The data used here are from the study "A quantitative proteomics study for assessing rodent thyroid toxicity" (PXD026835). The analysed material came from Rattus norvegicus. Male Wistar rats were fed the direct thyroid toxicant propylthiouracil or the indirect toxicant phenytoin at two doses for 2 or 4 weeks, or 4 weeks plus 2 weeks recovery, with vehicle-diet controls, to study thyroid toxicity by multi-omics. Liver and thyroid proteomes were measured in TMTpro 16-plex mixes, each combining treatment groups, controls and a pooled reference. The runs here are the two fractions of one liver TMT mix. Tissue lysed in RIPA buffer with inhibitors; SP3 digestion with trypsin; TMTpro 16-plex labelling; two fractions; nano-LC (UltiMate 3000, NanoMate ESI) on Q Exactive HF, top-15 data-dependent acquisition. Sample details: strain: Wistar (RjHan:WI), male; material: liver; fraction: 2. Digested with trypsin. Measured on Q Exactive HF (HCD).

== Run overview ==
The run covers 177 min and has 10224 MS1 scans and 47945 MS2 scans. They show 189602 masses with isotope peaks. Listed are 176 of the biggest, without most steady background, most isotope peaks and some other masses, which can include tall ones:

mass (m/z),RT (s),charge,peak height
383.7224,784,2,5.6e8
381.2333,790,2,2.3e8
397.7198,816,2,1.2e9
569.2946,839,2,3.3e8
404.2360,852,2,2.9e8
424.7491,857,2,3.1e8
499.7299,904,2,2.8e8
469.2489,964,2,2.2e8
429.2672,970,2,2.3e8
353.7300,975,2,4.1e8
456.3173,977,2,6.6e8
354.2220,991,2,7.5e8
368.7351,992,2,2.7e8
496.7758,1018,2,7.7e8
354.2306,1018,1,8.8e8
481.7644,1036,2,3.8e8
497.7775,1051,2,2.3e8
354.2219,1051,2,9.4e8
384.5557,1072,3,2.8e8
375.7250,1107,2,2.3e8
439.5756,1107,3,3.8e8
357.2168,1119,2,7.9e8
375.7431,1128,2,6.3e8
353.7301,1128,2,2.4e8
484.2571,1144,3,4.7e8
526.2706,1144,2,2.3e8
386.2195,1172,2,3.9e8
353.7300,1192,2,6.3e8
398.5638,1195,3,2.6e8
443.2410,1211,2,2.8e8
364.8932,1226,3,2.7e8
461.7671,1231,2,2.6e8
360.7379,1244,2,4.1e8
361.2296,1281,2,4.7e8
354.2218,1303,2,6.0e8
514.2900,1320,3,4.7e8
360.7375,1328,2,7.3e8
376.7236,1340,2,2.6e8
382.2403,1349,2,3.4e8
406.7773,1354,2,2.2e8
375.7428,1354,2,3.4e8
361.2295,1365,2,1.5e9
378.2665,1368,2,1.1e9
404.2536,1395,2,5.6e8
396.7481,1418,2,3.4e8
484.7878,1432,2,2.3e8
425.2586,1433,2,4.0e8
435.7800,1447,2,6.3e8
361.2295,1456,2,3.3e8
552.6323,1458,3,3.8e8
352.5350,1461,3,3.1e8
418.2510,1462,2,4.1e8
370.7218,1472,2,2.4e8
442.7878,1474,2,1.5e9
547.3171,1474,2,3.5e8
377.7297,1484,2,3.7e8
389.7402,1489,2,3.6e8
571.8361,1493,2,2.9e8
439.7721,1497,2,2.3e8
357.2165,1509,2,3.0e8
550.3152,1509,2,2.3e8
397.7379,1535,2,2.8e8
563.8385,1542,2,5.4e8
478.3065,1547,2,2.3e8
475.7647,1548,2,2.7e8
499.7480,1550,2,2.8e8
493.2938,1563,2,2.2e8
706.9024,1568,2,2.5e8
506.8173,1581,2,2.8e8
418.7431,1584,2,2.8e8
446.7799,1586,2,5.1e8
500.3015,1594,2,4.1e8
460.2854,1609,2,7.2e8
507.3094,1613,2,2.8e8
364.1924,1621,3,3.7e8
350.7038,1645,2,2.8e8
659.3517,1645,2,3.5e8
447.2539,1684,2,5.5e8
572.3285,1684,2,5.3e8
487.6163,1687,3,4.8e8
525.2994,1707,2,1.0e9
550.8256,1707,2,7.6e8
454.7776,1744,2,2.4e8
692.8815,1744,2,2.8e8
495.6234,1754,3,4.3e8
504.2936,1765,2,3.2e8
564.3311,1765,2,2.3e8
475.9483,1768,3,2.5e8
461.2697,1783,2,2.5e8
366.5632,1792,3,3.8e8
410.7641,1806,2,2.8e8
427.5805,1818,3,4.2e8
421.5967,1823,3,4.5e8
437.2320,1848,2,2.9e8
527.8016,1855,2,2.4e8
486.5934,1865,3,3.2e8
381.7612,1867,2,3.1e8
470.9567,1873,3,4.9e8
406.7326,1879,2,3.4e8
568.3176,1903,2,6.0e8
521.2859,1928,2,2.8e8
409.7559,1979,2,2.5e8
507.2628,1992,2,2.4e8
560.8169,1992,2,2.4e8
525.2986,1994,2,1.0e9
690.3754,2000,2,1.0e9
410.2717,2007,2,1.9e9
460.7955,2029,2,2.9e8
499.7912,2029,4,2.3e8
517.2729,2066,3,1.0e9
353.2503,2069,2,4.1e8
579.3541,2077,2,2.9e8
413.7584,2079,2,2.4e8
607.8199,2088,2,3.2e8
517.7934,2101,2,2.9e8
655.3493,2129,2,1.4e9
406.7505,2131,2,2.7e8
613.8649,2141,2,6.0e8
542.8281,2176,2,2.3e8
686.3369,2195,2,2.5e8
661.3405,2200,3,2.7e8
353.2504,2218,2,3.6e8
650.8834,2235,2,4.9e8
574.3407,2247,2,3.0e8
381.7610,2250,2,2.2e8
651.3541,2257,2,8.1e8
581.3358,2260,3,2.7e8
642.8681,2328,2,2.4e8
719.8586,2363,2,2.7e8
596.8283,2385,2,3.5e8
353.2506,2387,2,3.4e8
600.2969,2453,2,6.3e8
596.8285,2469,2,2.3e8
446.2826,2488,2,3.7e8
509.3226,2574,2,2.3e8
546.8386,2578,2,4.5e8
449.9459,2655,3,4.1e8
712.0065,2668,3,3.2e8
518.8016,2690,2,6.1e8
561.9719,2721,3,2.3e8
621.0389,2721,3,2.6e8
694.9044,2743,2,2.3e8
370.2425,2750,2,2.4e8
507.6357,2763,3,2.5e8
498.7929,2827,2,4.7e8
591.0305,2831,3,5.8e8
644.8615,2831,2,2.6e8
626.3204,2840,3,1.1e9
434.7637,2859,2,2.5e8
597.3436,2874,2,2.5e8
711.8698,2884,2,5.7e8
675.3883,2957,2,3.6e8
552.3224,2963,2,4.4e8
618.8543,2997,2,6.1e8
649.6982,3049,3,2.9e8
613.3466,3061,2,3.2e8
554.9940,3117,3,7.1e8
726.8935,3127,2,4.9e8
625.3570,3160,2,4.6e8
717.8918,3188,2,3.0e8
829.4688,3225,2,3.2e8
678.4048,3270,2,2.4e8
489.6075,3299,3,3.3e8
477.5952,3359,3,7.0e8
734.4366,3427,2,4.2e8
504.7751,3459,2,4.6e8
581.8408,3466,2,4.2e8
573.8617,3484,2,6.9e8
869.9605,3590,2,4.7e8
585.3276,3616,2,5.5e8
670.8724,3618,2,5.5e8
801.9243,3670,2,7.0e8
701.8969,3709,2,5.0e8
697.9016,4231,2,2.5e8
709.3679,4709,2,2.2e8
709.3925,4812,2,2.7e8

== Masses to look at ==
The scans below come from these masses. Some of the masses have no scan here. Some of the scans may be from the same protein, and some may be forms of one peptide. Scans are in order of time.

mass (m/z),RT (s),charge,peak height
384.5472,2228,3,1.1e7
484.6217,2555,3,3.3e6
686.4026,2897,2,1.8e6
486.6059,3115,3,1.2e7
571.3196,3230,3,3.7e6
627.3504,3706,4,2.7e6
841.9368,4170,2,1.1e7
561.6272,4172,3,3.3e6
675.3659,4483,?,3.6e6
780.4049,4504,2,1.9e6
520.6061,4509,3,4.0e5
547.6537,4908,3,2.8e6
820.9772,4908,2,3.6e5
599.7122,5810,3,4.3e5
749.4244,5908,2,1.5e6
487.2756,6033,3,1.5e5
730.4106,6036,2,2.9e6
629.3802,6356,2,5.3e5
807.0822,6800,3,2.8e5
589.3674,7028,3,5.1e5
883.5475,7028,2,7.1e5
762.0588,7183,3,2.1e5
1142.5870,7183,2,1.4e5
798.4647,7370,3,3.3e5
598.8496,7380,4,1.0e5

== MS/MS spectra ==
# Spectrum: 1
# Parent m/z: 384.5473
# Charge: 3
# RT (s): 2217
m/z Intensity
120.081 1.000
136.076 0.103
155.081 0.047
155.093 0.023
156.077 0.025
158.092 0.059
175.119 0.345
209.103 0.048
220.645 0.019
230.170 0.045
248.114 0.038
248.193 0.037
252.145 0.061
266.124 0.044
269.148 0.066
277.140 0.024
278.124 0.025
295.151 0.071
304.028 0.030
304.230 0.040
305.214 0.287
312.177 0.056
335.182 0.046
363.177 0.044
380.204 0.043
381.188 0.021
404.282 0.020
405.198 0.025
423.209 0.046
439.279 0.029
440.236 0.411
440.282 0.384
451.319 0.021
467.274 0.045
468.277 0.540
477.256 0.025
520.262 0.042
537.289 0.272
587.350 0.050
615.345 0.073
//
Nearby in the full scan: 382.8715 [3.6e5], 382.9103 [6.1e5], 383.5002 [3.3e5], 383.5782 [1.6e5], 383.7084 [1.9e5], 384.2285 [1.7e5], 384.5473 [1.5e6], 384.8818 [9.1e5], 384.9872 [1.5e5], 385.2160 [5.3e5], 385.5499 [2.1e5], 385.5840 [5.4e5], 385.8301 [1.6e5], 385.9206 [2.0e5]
Proposed peptide: [TMTpro]-YFPGAHR
Confidence in the match: confident, 99%
Protein: Cytochrome P450 2B1 (Cyp2b1, P00176) (or a close relative)
Interpreted peaks:
Imm-F: 120.081
Imm-Y: 136.076
internal PG: 155.081
y1-NH3: 158.092
y1: 175.119
internal AH: 209.103
internal GAH: 266.124
y5(2+): 269.148
y2-NH3: 295.151
intact tag: 305.214
y2: 312.177
internal PGAH: 363.177
y4-NH3: 423.209
y4: 440.236
a1: 440.282
b1: 468.277
y5-NH3: 520.262
y5: 537.289
a2: 587.350
b2: 615.345

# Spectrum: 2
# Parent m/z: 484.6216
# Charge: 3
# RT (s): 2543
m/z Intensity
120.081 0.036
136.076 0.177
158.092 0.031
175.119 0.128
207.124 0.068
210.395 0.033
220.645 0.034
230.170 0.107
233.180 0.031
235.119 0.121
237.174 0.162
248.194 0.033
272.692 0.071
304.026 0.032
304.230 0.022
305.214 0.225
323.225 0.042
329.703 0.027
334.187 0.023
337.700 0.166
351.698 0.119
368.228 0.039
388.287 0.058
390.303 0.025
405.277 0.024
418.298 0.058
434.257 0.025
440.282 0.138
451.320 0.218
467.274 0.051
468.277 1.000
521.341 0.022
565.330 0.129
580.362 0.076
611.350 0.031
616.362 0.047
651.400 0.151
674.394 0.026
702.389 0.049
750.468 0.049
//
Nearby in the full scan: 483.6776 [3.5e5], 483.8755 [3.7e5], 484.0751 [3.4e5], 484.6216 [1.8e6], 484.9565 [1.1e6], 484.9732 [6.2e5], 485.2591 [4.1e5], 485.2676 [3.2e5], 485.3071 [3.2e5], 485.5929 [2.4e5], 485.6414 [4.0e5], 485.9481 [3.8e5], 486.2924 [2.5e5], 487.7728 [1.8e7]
Proposed peptide: [TMTpro]-YPHVAEK[TMTpro]
Confidence in the match: confident, 99%
Protein: Cytochrome P450 2B1 (Cyp2b1, P00176) (or a close relative)
Interpreted peaks:
Imm-Y: 136.076
internal PH-CO: 207.124
internal PH: 235.119
intact tag: 305.214
internal PHV: 334.187
b3(2+): 351.698
a1: 440.282
y1: 451.320
b1: 468.277
b2: 565.330
y2: 580.362
y3: 651.400
a3: 674.394
b3: 702.389
y4: 750.468

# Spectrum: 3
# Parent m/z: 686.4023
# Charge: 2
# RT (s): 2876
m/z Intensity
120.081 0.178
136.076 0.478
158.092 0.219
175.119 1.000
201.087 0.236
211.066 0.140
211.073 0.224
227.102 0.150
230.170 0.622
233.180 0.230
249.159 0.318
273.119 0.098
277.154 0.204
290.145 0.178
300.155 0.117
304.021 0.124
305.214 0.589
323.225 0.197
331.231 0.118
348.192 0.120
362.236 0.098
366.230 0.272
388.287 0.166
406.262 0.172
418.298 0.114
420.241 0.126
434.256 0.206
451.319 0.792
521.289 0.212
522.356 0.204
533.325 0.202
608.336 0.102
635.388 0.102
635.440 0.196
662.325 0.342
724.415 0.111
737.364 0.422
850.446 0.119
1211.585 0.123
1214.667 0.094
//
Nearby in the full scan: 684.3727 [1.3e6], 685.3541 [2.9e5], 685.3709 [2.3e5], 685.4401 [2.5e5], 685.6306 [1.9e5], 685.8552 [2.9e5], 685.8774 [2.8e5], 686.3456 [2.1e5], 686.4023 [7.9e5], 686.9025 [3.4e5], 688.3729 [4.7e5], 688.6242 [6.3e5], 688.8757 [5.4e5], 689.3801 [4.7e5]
Proposed peptide: [TMTpro]-TDTDLAK[TMTpro]
Confidence in the match: confident, 99%
Protein: Interferon-gamma-inducible GTPase Ifgga3 protein (Ifgga2l1, Q5FVQ6)
Interpreted peaks:
internal DLA: 300.155
intact tag: 305.214
b1: 406.262
y1: 451.319
b2: 521.289
y2: 522.356
y3: 635.440
b4: 737.364
b5: 850.446

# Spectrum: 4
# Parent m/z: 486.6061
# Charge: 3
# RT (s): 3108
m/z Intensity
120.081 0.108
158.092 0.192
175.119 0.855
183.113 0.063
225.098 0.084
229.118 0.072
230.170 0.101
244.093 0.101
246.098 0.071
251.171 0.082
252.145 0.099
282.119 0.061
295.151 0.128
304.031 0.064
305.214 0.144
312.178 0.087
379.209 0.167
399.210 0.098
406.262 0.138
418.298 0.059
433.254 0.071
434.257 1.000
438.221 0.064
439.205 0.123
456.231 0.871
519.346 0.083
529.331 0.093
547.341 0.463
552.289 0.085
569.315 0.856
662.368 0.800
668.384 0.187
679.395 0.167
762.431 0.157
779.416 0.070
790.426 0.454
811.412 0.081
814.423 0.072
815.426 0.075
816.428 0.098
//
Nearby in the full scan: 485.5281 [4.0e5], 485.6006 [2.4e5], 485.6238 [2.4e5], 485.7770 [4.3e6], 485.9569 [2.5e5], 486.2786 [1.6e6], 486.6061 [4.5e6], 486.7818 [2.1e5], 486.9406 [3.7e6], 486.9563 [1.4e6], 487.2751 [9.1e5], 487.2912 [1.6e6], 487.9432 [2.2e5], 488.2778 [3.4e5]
Proposed peptide: [TMTpro]-EIDQVIGSHR
Confidence in the match: confident, 99%
Protein: Cytochrome P450 2B1 (Cyp2b1, P00176) (or a close relative)
Interpreted peaks:
y1-NH3: 158.092
y1: 175.119
internal SH: 225.098
internal ID: 229.118
internal DQ: 244.093
internal GSH: 282.119
y2-NH3: 295.151
intact tag: 305.214
y2: 312.178
y3: 399.210
a1: 406.262
b1: 434.257
y4-H2O: 438.221
y4-NH3: 439.205
y4: 456.231
a2: 519.346
b2-H2O: 529.331
b2: 547.341
y5-NH3: 552.289
y5: 569.315
b3: 662.368
y6: 668.384
a4: 762.431
y7-NH3: 779.416
b4: 790.426

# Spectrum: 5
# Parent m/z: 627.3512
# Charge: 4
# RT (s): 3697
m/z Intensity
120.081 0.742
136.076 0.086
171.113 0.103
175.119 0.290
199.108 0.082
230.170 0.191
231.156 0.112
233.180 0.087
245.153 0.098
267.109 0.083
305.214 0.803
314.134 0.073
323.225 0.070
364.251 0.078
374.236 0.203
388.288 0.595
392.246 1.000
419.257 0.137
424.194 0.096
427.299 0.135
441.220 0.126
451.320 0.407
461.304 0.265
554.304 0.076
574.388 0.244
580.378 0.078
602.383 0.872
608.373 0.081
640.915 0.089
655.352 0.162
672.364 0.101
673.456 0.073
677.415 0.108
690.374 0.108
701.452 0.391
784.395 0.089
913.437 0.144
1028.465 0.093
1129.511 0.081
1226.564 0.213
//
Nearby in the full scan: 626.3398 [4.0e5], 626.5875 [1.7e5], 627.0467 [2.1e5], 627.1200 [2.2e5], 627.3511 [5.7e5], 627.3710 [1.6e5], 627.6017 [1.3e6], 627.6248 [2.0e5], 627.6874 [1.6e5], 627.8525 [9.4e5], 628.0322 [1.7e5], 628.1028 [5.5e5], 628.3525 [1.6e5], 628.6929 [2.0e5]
Proposed peptide: [TMTpro]-SPIVFK[TMTpro]PTDEETIHER
Confidence in the match: confident, 99%
Protein: Interferon-gamma-inducible GTPase Ifgga3 protein (Ifgga2l1, Q5FVQ6)
Interpreted peaks:
Imm-F: 120.081
internal PT-CO: 171.113
y1: 175.119
internal PT: 199.108
internal HE: 267.109
intact tag: 305.214
internal PTD: 314.134
a1: 364.251
b1: 392.246
y3-NH3: 424.194
y3: 441.220
a2: 461.304
y4: 554.304
a3: 574.388
internal FK[TMTpro]: 580.378
b3: 602.383
b6(2+): 640.915
y5: 655.352
a4: 673.456
b4: 701.452
y6: 784.395
y7: 913.437
y8: 1028.465
y9: 1129.511
y10: 1226.564

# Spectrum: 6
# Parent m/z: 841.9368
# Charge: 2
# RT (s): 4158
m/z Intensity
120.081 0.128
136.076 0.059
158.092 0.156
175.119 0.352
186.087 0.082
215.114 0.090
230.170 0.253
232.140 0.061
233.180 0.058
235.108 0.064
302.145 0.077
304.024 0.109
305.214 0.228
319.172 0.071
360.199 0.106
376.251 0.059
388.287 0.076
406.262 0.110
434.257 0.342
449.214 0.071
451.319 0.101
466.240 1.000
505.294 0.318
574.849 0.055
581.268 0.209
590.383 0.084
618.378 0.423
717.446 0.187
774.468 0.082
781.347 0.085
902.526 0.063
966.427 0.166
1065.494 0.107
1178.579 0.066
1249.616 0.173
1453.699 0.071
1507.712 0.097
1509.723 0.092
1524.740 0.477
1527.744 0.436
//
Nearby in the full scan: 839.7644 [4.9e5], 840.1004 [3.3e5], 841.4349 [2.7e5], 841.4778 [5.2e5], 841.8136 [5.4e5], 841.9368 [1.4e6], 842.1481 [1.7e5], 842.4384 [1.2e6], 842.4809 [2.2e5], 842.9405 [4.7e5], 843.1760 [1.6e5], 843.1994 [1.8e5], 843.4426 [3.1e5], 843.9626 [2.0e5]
Proposed peptide: [TMTpro]-EALVGQAEDFSGR
Confidence in the match: confident, 99%
Protein: Cytochrome P450 2B1 (Cyp2b1, P00176) (or a close relative)
Interpreted peaks:
Imm-F: 120.081
y1-NH3: 158.092
y1: 175.119
internal GQ: 186.087
y2-NH3: 215.114
y2: 232.140
internal FS: 235.108
y3-NH3: 302.145
intact tag: 305.214
y3: 319.172
a1: 406.262
b1: 434.257
y4-NH3: 449.214
y4: 466.240
b2: 505.294
y5: 581.268
a3: 590.383
b3: 618.378
b4: 717.446
b5: 774.468
y7: 781.347
b6: 902.526
y9: 966.427
y10: 1065.494
y11: 1178.579
y12: 1249.616

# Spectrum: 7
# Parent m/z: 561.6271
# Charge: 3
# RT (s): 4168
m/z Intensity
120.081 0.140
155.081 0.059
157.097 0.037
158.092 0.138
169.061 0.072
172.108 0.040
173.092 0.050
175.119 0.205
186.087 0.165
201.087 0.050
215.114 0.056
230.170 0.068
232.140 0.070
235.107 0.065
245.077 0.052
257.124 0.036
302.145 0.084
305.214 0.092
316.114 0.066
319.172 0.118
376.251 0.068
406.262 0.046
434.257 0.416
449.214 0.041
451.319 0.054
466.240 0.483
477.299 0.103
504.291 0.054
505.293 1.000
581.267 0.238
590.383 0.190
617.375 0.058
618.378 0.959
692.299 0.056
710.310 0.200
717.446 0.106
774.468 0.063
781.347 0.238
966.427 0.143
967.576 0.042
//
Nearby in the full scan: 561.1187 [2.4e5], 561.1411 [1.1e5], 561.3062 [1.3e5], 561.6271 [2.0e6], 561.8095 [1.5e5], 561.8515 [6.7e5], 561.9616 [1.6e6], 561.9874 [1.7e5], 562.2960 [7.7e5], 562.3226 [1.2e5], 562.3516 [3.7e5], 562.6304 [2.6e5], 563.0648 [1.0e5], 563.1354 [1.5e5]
The same neutral mass as scan 6, at another charge and at about the same time. Shared peaks include that scan's b5, y1, y2, y3, y4, y5, y7 and y9.
Proposed peptide: [TMTpro]-EALVGQAEDFSGR
Confidence in the match: confident, 99%
Protein: Cytochrome P450 2B1 (Cyp2b1, P00176) (or a close relative)
Interpreted peaks:
Imm-F: 120.081
internal VG: 157.097
y1-NH3: 158.092
internal AE-CO: 173.092
y1: 175.119
internal GQ: 186.087
internal AE: 201.087
y2-NH3: 215.114
y2: 232.140
internal FS: 235.107
internal ED: 245.077
internal GQA: 257.124
y3-NH3: 302.145
intact tag: 305.214
internal AED: 316.114
y3: 319.172
a1: 406.262
b1: 434.257
y4-NH3: 449.214
y4: 466.240
a2: 477.299
b2: 505.293
y5: 581.267
a3: 590.383
b3: 618.378
y6-H2O: 692.299
y6: 710.310
b4: 717.446
b5: 774.468
y7: 781.347
y9: 966.427

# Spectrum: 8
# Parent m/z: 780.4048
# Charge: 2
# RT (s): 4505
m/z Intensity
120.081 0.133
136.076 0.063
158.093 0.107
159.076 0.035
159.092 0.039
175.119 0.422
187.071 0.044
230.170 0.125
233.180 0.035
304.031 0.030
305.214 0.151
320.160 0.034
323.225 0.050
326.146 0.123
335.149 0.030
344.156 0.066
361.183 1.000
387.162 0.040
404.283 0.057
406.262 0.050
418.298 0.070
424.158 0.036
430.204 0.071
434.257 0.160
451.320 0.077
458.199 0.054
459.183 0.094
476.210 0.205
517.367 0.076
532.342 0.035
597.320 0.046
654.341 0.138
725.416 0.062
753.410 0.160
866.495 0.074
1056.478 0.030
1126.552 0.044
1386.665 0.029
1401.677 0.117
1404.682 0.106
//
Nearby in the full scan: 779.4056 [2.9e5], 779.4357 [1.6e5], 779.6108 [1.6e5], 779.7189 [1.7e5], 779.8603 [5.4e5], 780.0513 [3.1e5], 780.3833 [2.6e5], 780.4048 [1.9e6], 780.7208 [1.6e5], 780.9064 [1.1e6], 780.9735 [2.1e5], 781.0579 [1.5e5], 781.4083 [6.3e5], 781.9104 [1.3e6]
Proposed peptide: [TMTpro]-EYGVIFAN[Deamidated]GER
Confidence in the match: confident, 99%
Protein: Cytochrome P450 2B1 (Cyp2b1, P00176) (or a close relative)
Interpreted peaks:
Imm-F: 120.081
Imm-Y: 136.076
y1-NH3: 158.093
internal AN[Deamidated]-CO: 159.076
y1: 175.119
internal AN[Deamidated]: 187.071
intact tag: 305.214
internal YGV: 320.160
y3-NH3: 344.156
y3: 361.183
a1: 406.262
b1: 434.257
y4-H2O: 458.199
y4-NH3: 459.183
y4: 476.210
b2: 597.320
b3: 654.341
a4: 725.416
b4: 753.410
b5: 866.495
y10: 1126.552

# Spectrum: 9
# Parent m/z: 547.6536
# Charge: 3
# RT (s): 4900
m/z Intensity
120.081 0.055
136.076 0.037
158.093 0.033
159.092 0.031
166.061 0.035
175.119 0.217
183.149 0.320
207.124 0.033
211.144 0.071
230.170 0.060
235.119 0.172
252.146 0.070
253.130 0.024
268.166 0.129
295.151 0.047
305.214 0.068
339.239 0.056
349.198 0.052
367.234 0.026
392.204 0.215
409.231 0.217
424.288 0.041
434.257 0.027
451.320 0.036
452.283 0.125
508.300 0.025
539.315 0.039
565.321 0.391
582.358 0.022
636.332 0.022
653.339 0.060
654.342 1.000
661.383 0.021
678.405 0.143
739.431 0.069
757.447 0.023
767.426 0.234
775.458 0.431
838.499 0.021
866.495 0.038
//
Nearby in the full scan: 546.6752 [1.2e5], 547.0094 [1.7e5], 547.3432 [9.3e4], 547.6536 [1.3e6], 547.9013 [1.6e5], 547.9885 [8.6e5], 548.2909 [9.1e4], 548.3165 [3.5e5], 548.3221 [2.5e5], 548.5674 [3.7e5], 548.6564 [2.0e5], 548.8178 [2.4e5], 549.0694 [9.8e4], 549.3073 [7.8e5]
Proposed peptide: [TMTpro]-FSDLVPIGVPHR
Confidence in the match: confident, 99%
Protein: Cytochrome P450 2B1 (Cyp2b1, P00176)
Interpreted peaks:
Imm-F: 120.081
y1-NH3: 158.093
y1: 175.119
internal PI-CO: 183.149
internal PH-CO: 207.124
internal PI: 211.144
internal PH: 235.119
internal PIG: 268.166
y2-NH3: 295.151
intact tag: 305.214
internal VPIG: 367.234
y3-NH3: 392.204
y3: 409.231
a1: 424.288
b1: 452.283
y4: 508.300
b2: 539.315
y5: 565.321
b3-H2O: 636.332
b3: 654.342
y6-NH3: 661.383
y6: 678.405
a4: 739.431
b4: 767.426
y7: 775.458
a5: 838.499
b5: 866.495

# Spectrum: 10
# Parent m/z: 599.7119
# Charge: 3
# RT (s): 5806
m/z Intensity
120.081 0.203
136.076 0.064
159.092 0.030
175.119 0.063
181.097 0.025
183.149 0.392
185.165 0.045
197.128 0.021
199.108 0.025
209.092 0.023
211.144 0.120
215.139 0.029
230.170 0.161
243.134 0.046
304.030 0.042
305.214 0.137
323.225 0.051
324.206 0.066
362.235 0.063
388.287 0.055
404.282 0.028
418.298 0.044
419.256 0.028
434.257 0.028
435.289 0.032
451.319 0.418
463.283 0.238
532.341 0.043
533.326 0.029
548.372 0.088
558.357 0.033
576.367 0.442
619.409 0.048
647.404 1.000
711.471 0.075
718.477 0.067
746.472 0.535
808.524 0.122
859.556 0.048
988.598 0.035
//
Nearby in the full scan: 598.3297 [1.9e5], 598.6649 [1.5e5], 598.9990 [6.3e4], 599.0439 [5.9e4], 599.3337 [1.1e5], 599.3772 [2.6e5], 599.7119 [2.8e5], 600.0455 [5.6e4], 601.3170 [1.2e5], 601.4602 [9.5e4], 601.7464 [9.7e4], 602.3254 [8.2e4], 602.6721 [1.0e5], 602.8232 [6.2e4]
Proposed peptide: [TMTpro]-GTIAVIEPIFK[TMTpro] at M+1
Confidence in the match: confident, 99%
Protein: Cytochrome P450 2B1 (Cyp2b1, P00176) (or a close relative)
Interpreted peaks:
Imm-F: 120.081
internal PI-CO: 183.149
internal TI-H2O: 197.128
internal PI: 211.144
internal TI: 215.139
internal IE: 243.134
intact tag: 305.214
b1: 362.235
a2: 435.289
y1: 451.319
b2: 463.283
a3: 548.372
b3-H2O: 558.357
b3: 576.367
a4: 619.409
b4: 647.404
y3: 711.471
a5: 718.477
b5: 746.472
y4: 808.524
b6: 859.556
b7: 988.598

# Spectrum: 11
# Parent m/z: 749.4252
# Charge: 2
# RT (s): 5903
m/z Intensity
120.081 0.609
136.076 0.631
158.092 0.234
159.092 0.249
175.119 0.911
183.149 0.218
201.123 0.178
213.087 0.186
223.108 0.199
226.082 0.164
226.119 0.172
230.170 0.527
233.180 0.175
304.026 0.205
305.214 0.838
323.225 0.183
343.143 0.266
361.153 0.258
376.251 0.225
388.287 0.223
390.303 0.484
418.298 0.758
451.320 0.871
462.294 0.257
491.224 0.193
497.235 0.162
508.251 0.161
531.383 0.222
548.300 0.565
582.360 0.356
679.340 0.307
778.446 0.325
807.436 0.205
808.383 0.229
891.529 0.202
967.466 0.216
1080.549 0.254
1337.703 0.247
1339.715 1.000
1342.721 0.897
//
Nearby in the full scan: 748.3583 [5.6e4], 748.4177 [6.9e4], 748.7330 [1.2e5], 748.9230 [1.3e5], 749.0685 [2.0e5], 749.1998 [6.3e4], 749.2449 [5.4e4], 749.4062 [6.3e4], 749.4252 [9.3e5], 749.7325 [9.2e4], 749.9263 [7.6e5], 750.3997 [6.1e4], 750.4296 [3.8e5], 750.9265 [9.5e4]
Proposed peptide: [TMTpro]-IIC[Carbamidomethyl]SIVFGER
Confidence in the match: confident, 99%
Protein: Cytochrome P450 2B1 (Cyp2b1, P00176) (or a close relative)
Interpreted peaks:
Imm-F: 120.081
y1-NH3: 158.092
y1: 175.119
intact tag: 305.214
internal IC[Carbamidomethyl]S-H2O: 343.143
internal IC[Carbamidomethyl]S: 361.153
a1: 390.303
b1: 418.298
y4-NH3: 491.224
y4: 508.251
b2: 531.383
b4: 778.446
y7: 807.436
b5: 891.529
y8: 967.466
y9: 1080.549

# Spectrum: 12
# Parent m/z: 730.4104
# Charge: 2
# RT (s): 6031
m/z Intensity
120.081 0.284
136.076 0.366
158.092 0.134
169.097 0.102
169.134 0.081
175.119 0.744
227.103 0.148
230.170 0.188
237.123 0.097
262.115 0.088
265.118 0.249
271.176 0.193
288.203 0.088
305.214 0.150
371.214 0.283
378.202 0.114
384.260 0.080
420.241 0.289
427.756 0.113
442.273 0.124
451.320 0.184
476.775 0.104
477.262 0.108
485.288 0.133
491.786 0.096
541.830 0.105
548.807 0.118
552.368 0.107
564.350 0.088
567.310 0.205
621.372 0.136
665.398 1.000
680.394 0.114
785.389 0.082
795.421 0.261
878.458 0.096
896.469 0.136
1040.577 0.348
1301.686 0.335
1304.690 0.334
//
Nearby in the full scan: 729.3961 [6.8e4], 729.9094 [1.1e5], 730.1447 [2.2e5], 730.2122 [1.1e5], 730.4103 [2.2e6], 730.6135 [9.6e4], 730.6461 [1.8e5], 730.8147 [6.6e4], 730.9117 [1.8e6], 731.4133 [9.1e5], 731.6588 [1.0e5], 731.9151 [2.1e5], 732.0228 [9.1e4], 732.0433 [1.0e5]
Proposed peptide: [TMTpro]-DFIDTYLLR
Confidence in the match: confident, 99%
Protein: Cytochrome P450 2B1 (Cyp2b1, P00176) (or a close relative)
Interpreted peaks:
Imm-F: 120.081
Imm-Y: 136.076
y1-NH3: 158.092
y1: 175.119
internal TY-CO: 237.123
internal TY: 265.118
y2-NH3: 271.176
y2: 288.203
intact tag: 305.214
internal TYL: 378.202
y3-NH3: 384.260
b1: 420.241
y4: 564.350
b2: 567.310
y5: 665.398
b3: 680.394
b4: 795.421
b5-H2O: 878.458
b5: 896.469
y8: 1040.577

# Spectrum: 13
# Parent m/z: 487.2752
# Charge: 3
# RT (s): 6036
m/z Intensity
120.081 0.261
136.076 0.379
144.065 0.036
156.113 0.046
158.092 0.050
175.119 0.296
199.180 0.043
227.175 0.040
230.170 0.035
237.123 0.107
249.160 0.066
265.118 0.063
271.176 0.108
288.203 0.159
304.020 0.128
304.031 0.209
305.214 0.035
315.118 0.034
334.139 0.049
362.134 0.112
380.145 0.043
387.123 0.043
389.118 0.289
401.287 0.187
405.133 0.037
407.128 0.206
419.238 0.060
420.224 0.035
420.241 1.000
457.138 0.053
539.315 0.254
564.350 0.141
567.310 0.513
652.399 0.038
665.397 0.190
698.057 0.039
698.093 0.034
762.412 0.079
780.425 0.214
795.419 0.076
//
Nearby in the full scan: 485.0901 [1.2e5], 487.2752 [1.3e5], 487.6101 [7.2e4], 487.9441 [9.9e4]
Same neutral mass as scan 12, at another charge and at about the same time. Shared peaks include scan 12's b1, b2, b4, y1, y2, y4 and y5.
Proposed peptide: [TMTpro]-DFIDTYLLR
Confidence in the match: confident, 99%
Protein: Cytochrome P450 2B1 (Cyp2b1, P00176) (or a close relative)
Interpreted peaks:
Imm-F: 120.081
Imm-Y: 136.076
y1-NH3: 158.092
y1: 175.119
internal LL-CO: 199.180
internal LL: 227.175
internal TY-CO: 237.123
internal TY: 265.118
y2-NH3: 271.176
y2: 288.203
intact tag: 305.214
internal DTY-H2O: 362.134
internal DTY: 380.145
y3: 401.287
b1: 420.241
a2: 539.315
y4: 564.350
b2: 567.310
a3: 652.399
y5: 665.397
y6-H2O: 762.412
y6: 780.425
b4: 795.419

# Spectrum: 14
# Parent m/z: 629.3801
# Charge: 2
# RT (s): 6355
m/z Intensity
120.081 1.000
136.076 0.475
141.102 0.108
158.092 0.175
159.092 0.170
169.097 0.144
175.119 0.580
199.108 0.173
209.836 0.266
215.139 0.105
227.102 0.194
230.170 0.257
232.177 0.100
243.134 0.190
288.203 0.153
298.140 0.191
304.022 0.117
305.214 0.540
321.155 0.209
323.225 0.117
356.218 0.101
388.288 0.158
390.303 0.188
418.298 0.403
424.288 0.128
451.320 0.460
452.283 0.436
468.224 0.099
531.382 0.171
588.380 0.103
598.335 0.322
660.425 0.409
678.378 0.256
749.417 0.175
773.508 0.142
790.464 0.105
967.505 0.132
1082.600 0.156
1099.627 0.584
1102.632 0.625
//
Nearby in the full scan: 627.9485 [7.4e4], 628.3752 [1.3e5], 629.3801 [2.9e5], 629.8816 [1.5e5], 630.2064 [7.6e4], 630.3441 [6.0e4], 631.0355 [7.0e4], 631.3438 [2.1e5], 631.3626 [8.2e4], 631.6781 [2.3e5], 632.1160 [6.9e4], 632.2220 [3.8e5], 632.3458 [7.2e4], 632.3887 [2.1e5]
Proposed peptide: [TMTpro]-LLELFYR
Confidence in the match: confident, 99%
Protein: Cytochrome P450 2B1 (Cyp2b1, P00176) (or a close relative)
Interpreted peaks:
Imm-F: 120.081
Imm-Y: 136.076
y1-NH3: 158.092
y1: 175.119
internal LE-CO: 215.139
internal LE: 243.134
intact tag: 305.214
y2-NH3: 321.155
internal LEL: 356.218
a1: 390.303
b1: 418.298
y3-NH3: 468.224
b2: 531.382
y4: 598.335
b3: 660.425
b4: 773.508

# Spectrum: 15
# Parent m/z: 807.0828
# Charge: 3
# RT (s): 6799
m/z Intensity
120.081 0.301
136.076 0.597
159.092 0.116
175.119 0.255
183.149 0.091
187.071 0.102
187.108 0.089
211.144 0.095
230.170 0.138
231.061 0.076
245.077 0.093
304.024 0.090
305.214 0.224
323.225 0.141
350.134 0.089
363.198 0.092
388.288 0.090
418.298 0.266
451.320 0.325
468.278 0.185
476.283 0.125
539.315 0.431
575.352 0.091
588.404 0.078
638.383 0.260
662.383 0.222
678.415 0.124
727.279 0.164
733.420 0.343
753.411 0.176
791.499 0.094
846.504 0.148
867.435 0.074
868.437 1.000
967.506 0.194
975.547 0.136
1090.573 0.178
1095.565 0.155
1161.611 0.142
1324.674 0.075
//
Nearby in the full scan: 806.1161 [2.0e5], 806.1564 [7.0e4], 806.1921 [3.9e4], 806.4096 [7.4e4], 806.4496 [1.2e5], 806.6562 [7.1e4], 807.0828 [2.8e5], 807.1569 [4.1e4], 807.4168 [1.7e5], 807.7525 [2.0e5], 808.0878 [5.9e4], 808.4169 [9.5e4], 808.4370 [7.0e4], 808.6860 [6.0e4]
Proposed peptide: [TMTpro]-YAVDDVQYADEIASVLTSR
Confidence in the match: confident, 99%
Protein: Xaa-Pro dipeptidase (Pepd, Q5I0D7)
Interpreted peaks:
Imm-Y: 136.076
y1: 175.119
internal AD: 187.071
internal SV: 187.108
internal DD: 231.061
internal DE: 245.077
intact tag: 305.214
internal YAD: 350.134
y3: 363.198
b1: 468.278
y4: 476.283
b2: 539.315
y5: 575.352
b3: 638.383
y6: 662.383
y7: 733.420
b4: 753.411
y8: 846.504
b5: 868.437
b6: 967.506
y9: 975.547
y10: 1090.573
b7: 1095.565
y11: 1161.611
y12: 1324.674

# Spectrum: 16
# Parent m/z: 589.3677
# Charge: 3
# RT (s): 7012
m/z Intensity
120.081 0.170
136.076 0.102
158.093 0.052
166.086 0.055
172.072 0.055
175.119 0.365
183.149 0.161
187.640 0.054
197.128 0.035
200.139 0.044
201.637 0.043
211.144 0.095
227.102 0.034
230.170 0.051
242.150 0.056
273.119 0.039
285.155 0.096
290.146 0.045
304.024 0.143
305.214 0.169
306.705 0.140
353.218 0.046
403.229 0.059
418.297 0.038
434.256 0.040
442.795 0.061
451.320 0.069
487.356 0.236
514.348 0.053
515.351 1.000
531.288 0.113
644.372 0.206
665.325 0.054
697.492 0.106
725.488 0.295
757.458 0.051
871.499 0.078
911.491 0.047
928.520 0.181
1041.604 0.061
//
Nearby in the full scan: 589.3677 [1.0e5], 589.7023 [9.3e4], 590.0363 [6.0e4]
Proposed peptide: [TMTpro]-PLPLLGNLLQLDR
Confidence in the match: confident, 99%
Protein: Cytochrome P450 2B1 (Cyp2b1, P00176) (or a close relative)
Interpreted peaks:
y1-NH3: 158.093
internal GN: 172.072
y1: 175.119
internal LP-CO: 183.149
internal LP: 211.144
internal LQ: 242.150
y2-NH3: 273.119
internal LGN: 285.155
y2: 290.146
intact tag: 305.214
y3: 403.229
a2: 487.356
b2: 515.351
y4: 531.288
y5: 644.372
a4: 697.492
b4: 725.488
y6: 757.458
y7: 871.499
y8-NH3: 911.491
y8: 928.520
y9: 1041.604

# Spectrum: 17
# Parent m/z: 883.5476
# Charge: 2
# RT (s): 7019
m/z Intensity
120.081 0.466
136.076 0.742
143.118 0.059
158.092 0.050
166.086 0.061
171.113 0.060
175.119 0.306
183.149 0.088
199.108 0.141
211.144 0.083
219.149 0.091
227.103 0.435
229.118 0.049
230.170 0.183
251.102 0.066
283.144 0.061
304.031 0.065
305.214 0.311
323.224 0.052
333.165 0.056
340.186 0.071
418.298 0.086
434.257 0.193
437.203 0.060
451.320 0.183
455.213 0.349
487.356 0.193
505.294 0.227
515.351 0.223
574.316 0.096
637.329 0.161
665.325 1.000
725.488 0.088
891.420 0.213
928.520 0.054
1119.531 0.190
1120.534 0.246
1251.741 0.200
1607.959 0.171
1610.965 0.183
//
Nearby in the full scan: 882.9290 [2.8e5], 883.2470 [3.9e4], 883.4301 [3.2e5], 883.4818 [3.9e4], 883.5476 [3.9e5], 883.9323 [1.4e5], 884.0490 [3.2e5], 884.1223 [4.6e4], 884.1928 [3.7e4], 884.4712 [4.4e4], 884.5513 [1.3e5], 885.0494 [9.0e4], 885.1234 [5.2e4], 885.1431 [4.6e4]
The same neutral mass as scan 16, at another charge and at about the same time. Recurring here: that scan's b2, b4, y1 and y8.
Proposed peptide: [TMTpro]-PLPLLGNLLQLDR
Confidence in the match: likely, 80%
Protein: Cytochrome P450 2B1 (Cyp2b1, P00176) (or a close relative), if the peptide is right
Interpreted peaks:
y1-NH3: 158.092
y1: 175.119
intact tag: 305.214
a2: 487.356
b2: 515.351
b4: 725.488
y8: 928.520
y11: 1251.741

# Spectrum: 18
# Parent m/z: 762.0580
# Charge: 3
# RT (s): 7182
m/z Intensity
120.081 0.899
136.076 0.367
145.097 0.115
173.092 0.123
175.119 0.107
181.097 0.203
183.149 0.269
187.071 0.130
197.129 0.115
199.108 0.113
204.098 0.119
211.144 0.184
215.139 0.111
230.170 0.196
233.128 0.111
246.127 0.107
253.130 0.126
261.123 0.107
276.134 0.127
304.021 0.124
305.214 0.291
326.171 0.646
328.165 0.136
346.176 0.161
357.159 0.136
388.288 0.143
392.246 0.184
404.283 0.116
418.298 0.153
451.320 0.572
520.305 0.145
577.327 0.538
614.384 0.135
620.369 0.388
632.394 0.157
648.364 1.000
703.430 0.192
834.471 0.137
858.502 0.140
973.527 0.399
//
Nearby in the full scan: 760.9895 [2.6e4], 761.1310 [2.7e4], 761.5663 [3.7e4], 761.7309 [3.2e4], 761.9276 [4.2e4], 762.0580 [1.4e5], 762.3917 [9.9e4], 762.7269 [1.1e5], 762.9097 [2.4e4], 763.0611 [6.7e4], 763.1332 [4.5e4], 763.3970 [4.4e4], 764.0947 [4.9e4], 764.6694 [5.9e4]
Proposed peptide: [TMTpro]-SQGAPLDPTFLFQC[Carbamidomethyl]ITAN
Confidence in the match: probable, 90%
Protein: Cytochrome P450 2B1 (Cyp2b1, P00176) (or a close relative)
Interpreted peaks:
Imm-F: 120.081
y2-NH3: 187.071
y2: 204.098
intact tag: 305.214
internal PLD: 326.171
internal PTF-H2O: 328.165
internal PTF: 346.176
b1: 392.246
b2: 520.305
b3: 577.327
a4: 620.369
b4: 648.364
b6: 858.502
b7: 973.527

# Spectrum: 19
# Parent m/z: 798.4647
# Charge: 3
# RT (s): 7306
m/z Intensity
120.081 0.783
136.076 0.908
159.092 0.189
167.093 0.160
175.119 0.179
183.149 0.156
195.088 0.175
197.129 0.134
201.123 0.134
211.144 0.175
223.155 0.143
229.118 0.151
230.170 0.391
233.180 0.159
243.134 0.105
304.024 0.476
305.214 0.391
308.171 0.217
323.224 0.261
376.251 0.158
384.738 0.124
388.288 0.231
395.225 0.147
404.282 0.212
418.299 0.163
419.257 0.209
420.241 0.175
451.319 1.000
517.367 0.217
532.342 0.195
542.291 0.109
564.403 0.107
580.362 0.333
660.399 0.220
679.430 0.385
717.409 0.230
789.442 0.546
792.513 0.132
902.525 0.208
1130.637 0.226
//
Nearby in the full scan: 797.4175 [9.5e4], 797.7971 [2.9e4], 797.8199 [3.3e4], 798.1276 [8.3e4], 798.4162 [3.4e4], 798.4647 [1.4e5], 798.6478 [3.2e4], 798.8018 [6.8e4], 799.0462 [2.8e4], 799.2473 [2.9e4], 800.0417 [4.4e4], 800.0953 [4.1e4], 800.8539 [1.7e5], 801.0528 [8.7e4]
Proposed peptide: [TMTpro]-NLQEILDYIGHIVEK[TMTpro] at M+1
Confidence in the match: confident, 99%
Protein: Cytochrome P450 2B1 (Cyp2b1, P00176) (or a close relative)
Interpreted peaks:
Imm-Y: 136.076
internal GH-CO: 167.093
internal GH: 195.088
internal LD-CO: 201.123
internal LD: 229.118
internal EI: 243.134
intact tag: 305.214
internal IGH: 308.171
b1: 419.257
y1: 451.319
b2: 532.342
y2: 580.362
b3: 660.399
y3: 679.430
b4: 789.442
y4: 792.513
b5: 902.525
b7: 1130.637

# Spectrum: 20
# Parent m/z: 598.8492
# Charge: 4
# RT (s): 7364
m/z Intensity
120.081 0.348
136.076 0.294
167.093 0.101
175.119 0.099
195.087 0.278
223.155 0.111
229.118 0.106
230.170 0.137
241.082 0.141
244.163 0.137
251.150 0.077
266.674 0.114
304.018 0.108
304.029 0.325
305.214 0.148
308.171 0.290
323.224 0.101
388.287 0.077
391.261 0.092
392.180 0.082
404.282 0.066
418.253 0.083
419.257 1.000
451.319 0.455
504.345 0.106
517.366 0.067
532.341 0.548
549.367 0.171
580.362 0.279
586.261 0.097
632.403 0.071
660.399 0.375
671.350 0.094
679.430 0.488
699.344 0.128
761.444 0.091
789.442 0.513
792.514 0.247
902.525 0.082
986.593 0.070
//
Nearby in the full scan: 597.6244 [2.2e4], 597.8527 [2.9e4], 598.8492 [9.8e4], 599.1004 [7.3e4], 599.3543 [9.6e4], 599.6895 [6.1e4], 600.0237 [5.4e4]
Proposed peptide: [TMTpro]-NLQEILDYIGHIVEK[TMTpro]
Confidence in the match: confident, 99%
Protein: Cytochrome P450 2B1 (Cyp2b1, P00176) (or a close relative)
Interpreted peaks:
Imm-Y: 136.076
internal GH-CO: 167.093
internal GH: 195.087
internal HI-CO: 223.155
internal LD: 229.118
internal HI: 251.150
intact tag: 305.214
internal IGH: 308.171
a1: 391.261
internal LDY: 392.180
b1: 419.257
y1: 451.319
a2: 504.345
b2: 532.341
y2: 580.362
a3: 632.403
b3: 660.399
y3: 679.430
a4: 761.444
b4: 789.442
y4: 792.514
b5: 902.525
y6: 986.593

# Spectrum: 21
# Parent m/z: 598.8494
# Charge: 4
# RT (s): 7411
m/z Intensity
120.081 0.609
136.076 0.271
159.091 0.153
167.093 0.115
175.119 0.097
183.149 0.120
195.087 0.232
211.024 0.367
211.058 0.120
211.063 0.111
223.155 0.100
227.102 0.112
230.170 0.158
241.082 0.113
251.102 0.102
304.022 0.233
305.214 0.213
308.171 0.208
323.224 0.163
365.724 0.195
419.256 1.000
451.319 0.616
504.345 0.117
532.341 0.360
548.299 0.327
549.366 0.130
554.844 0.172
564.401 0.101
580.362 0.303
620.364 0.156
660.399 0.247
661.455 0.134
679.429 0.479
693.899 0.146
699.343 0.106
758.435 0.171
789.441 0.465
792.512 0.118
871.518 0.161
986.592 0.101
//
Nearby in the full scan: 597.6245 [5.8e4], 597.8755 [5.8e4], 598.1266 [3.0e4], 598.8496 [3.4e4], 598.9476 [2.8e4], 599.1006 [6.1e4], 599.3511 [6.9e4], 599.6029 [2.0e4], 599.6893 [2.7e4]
The same precursor as scan 20. The peaks in common include scan 20's b2, b3, b4, y1, y2, y3, y4 and y6.
Proposed peptide: [TMTpro]-NLQEILDYIGHIVEK[TMTpro]
Confidence in the match: confident, 99%
Protein: Cytochrome P450 2B1 (Cyp2b1, P00176) (or a close relative)
Interpreted peaks:
Imm-Y: 136.076
internal GH-CO: 167.093
internal GH: 195.087
intact tag: 305.214
internal IGH: 308.171
b1: 419.256
y1: 451.319
a2: 504.345
b2: 532.341
y2: 580.362
b3: 660.399
y3: 679.429
b4: 789.441
y4: 792.512
y6: 986.592

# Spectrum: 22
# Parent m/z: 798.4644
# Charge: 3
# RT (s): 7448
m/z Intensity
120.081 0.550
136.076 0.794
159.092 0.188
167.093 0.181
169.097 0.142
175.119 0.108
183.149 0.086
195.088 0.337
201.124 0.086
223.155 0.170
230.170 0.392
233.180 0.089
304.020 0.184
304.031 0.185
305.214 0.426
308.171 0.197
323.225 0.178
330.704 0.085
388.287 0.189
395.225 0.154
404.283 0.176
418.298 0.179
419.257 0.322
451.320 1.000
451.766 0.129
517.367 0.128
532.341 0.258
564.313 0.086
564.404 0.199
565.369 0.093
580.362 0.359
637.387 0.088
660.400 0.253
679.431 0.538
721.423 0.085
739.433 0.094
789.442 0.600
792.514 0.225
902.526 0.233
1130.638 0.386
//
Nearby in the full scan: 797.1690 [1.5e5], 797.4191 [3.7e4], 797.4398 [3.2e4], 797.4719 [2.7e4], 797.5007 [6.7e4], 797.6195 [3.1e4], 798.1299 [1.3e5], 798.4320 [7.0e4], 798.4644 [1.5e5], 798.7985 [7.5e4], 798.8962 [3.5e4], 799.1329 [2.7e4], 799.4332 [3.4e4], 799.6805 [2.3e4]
Proposed peptide: [TMTpro]-NLQEILDYIGHIVEK[TMTpro] at M+1
Confidence in the match: confident, 99%
Protein: Cytochrome P450 2B1 (Cyp2b1, P00176) (or a close relative)
Interpreted peaks:
Imm-Y: 136.076
internal GH-CO: 167.093
internal GH: 195.088
intact tag: 305.214
internal IGH: 308.171
b1: 419.257
y1: 451.320
b2: 532.341
y2: 580.362
b3: 660.400
y3: 679.431
b4: 789.442
y4: 792.514
b5: 902.526
b7: 1130.638

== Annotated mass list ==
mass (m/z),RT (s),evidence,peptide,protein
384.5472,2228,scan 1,[TMTpro]-YFPGAHR,Cyp2b1 (or a close relative)
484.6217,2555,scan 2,[TMTpro]-YPHVAEK[TMTpro],Cyp2b1 (or a close relative)
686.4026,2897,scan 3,[TMTpro]-TDTDLAK[TMTpro],Ifgga2l1
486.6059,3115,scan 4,[TMTpro]-EIDQVIGSHR,Cyp2b1 (or a close relative)
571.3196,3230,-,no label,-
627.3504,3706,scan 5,[TMTpro]-SPIVFK[TMTpro]PTDEETIHER,Ifgga2l1
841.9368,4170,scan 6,[TMTpro]-EALVGQAEDFSGR,Cyp2b1 (or a close relative)
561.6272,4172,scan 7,[TMTpro]-EALVGQAEDFSGR,Cyp2b1 (or a close relative)
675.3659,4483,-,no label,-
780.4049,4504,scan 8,[TMTpro]-EYGVIFAN[Deamidated]GER,Cyp2b1 (or a close relative)
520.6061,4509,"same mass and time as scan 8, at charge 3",[TMTpro]-EYGVIFAN[Deamidated]GER,Cyp2b1 (or a close relative)
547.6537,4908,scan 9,[TMTpro]-FSDLVPIGVPHR,Cyp2b1
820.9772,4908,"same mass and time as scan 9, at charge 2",[TMTpro]-FSDLVPIGVPHR,Cyp2b1
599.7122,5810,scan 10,[TMTpro]-GTIAVIEPIFK[TMTpro] at M+1,Cyp2b1 (or a close relative)
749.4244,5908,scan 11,[TMTpro]-IIC[Carbamidomethyl]SIVFGER,Cyp2b1 (or a close relative)
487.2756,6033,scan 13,[TMTpro]-DFIDTYLLR,Cyp2b1 (or a close relative)
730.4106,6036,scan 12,[TMTpro]-DFIDTYLLR,Cyp2b1 (or a close relative)
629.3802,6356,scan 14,[TMTpro]-LLELFYR,Cyp2b1 (or a close relative)
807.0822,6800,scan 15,[TMTpro]-YAVDDVQYADEIASVLTSR,Pepd
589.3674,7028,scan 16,[TMTpro]-PLPLLGNLLQLDR,Cyp2b1 (or a close relative)
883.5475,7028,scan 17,[TMTpro]-PLPLLGNLLQLDR (uncertain),"Cyp2b1 (or a close relative), if the peptide is right"
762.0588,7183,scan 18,[TMTpro]-SQGAPLDPTFLFQC[Carbamidomethyl]ITAN,Cyp2b1 (or a close relative)
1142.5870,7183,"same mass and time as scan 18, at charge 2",[TMTpro]-SQGAPLDPTFLFQC[Carbamidomethyl]ITAN,Cyp2b1 (or a close relative)
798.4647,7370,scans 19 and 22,[TMTpro]-NLQEILDYIGHIVEK[TMTpro] at M+1,Cyp2b1 (or a close relative)
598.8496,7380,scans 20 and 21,[TMTpro]-NLQEILDYIGHIVEK[TMTpro],Cyp2b1 (or a close relative)

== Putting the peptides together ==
- Scans 1, 2, 4, 6, 7, 8, 9, 10, 11, 12, 13, 14, 16, 18, 19, 20, 21 and 22: 13 peptides of Cytochrome P450 2B1 (Cyp2b1, P00176). These scans cover residues 36-48, 86-120, 160-187, 198-204, 226-232, 237-251, 263-271, 317-323, 327-336 and 359-370 of its 491 residues. 12 of the peptides could also come from a close relative. Scan 17 may belong here too.
- Scans 3 and 5: 2 peptides of Interferon-gamma-inducible GTPase Ifgga3 protein (Ifgga2l1, Q5FVQ6). These scans cover residues 162-168 and 346-361 of its 417 residues.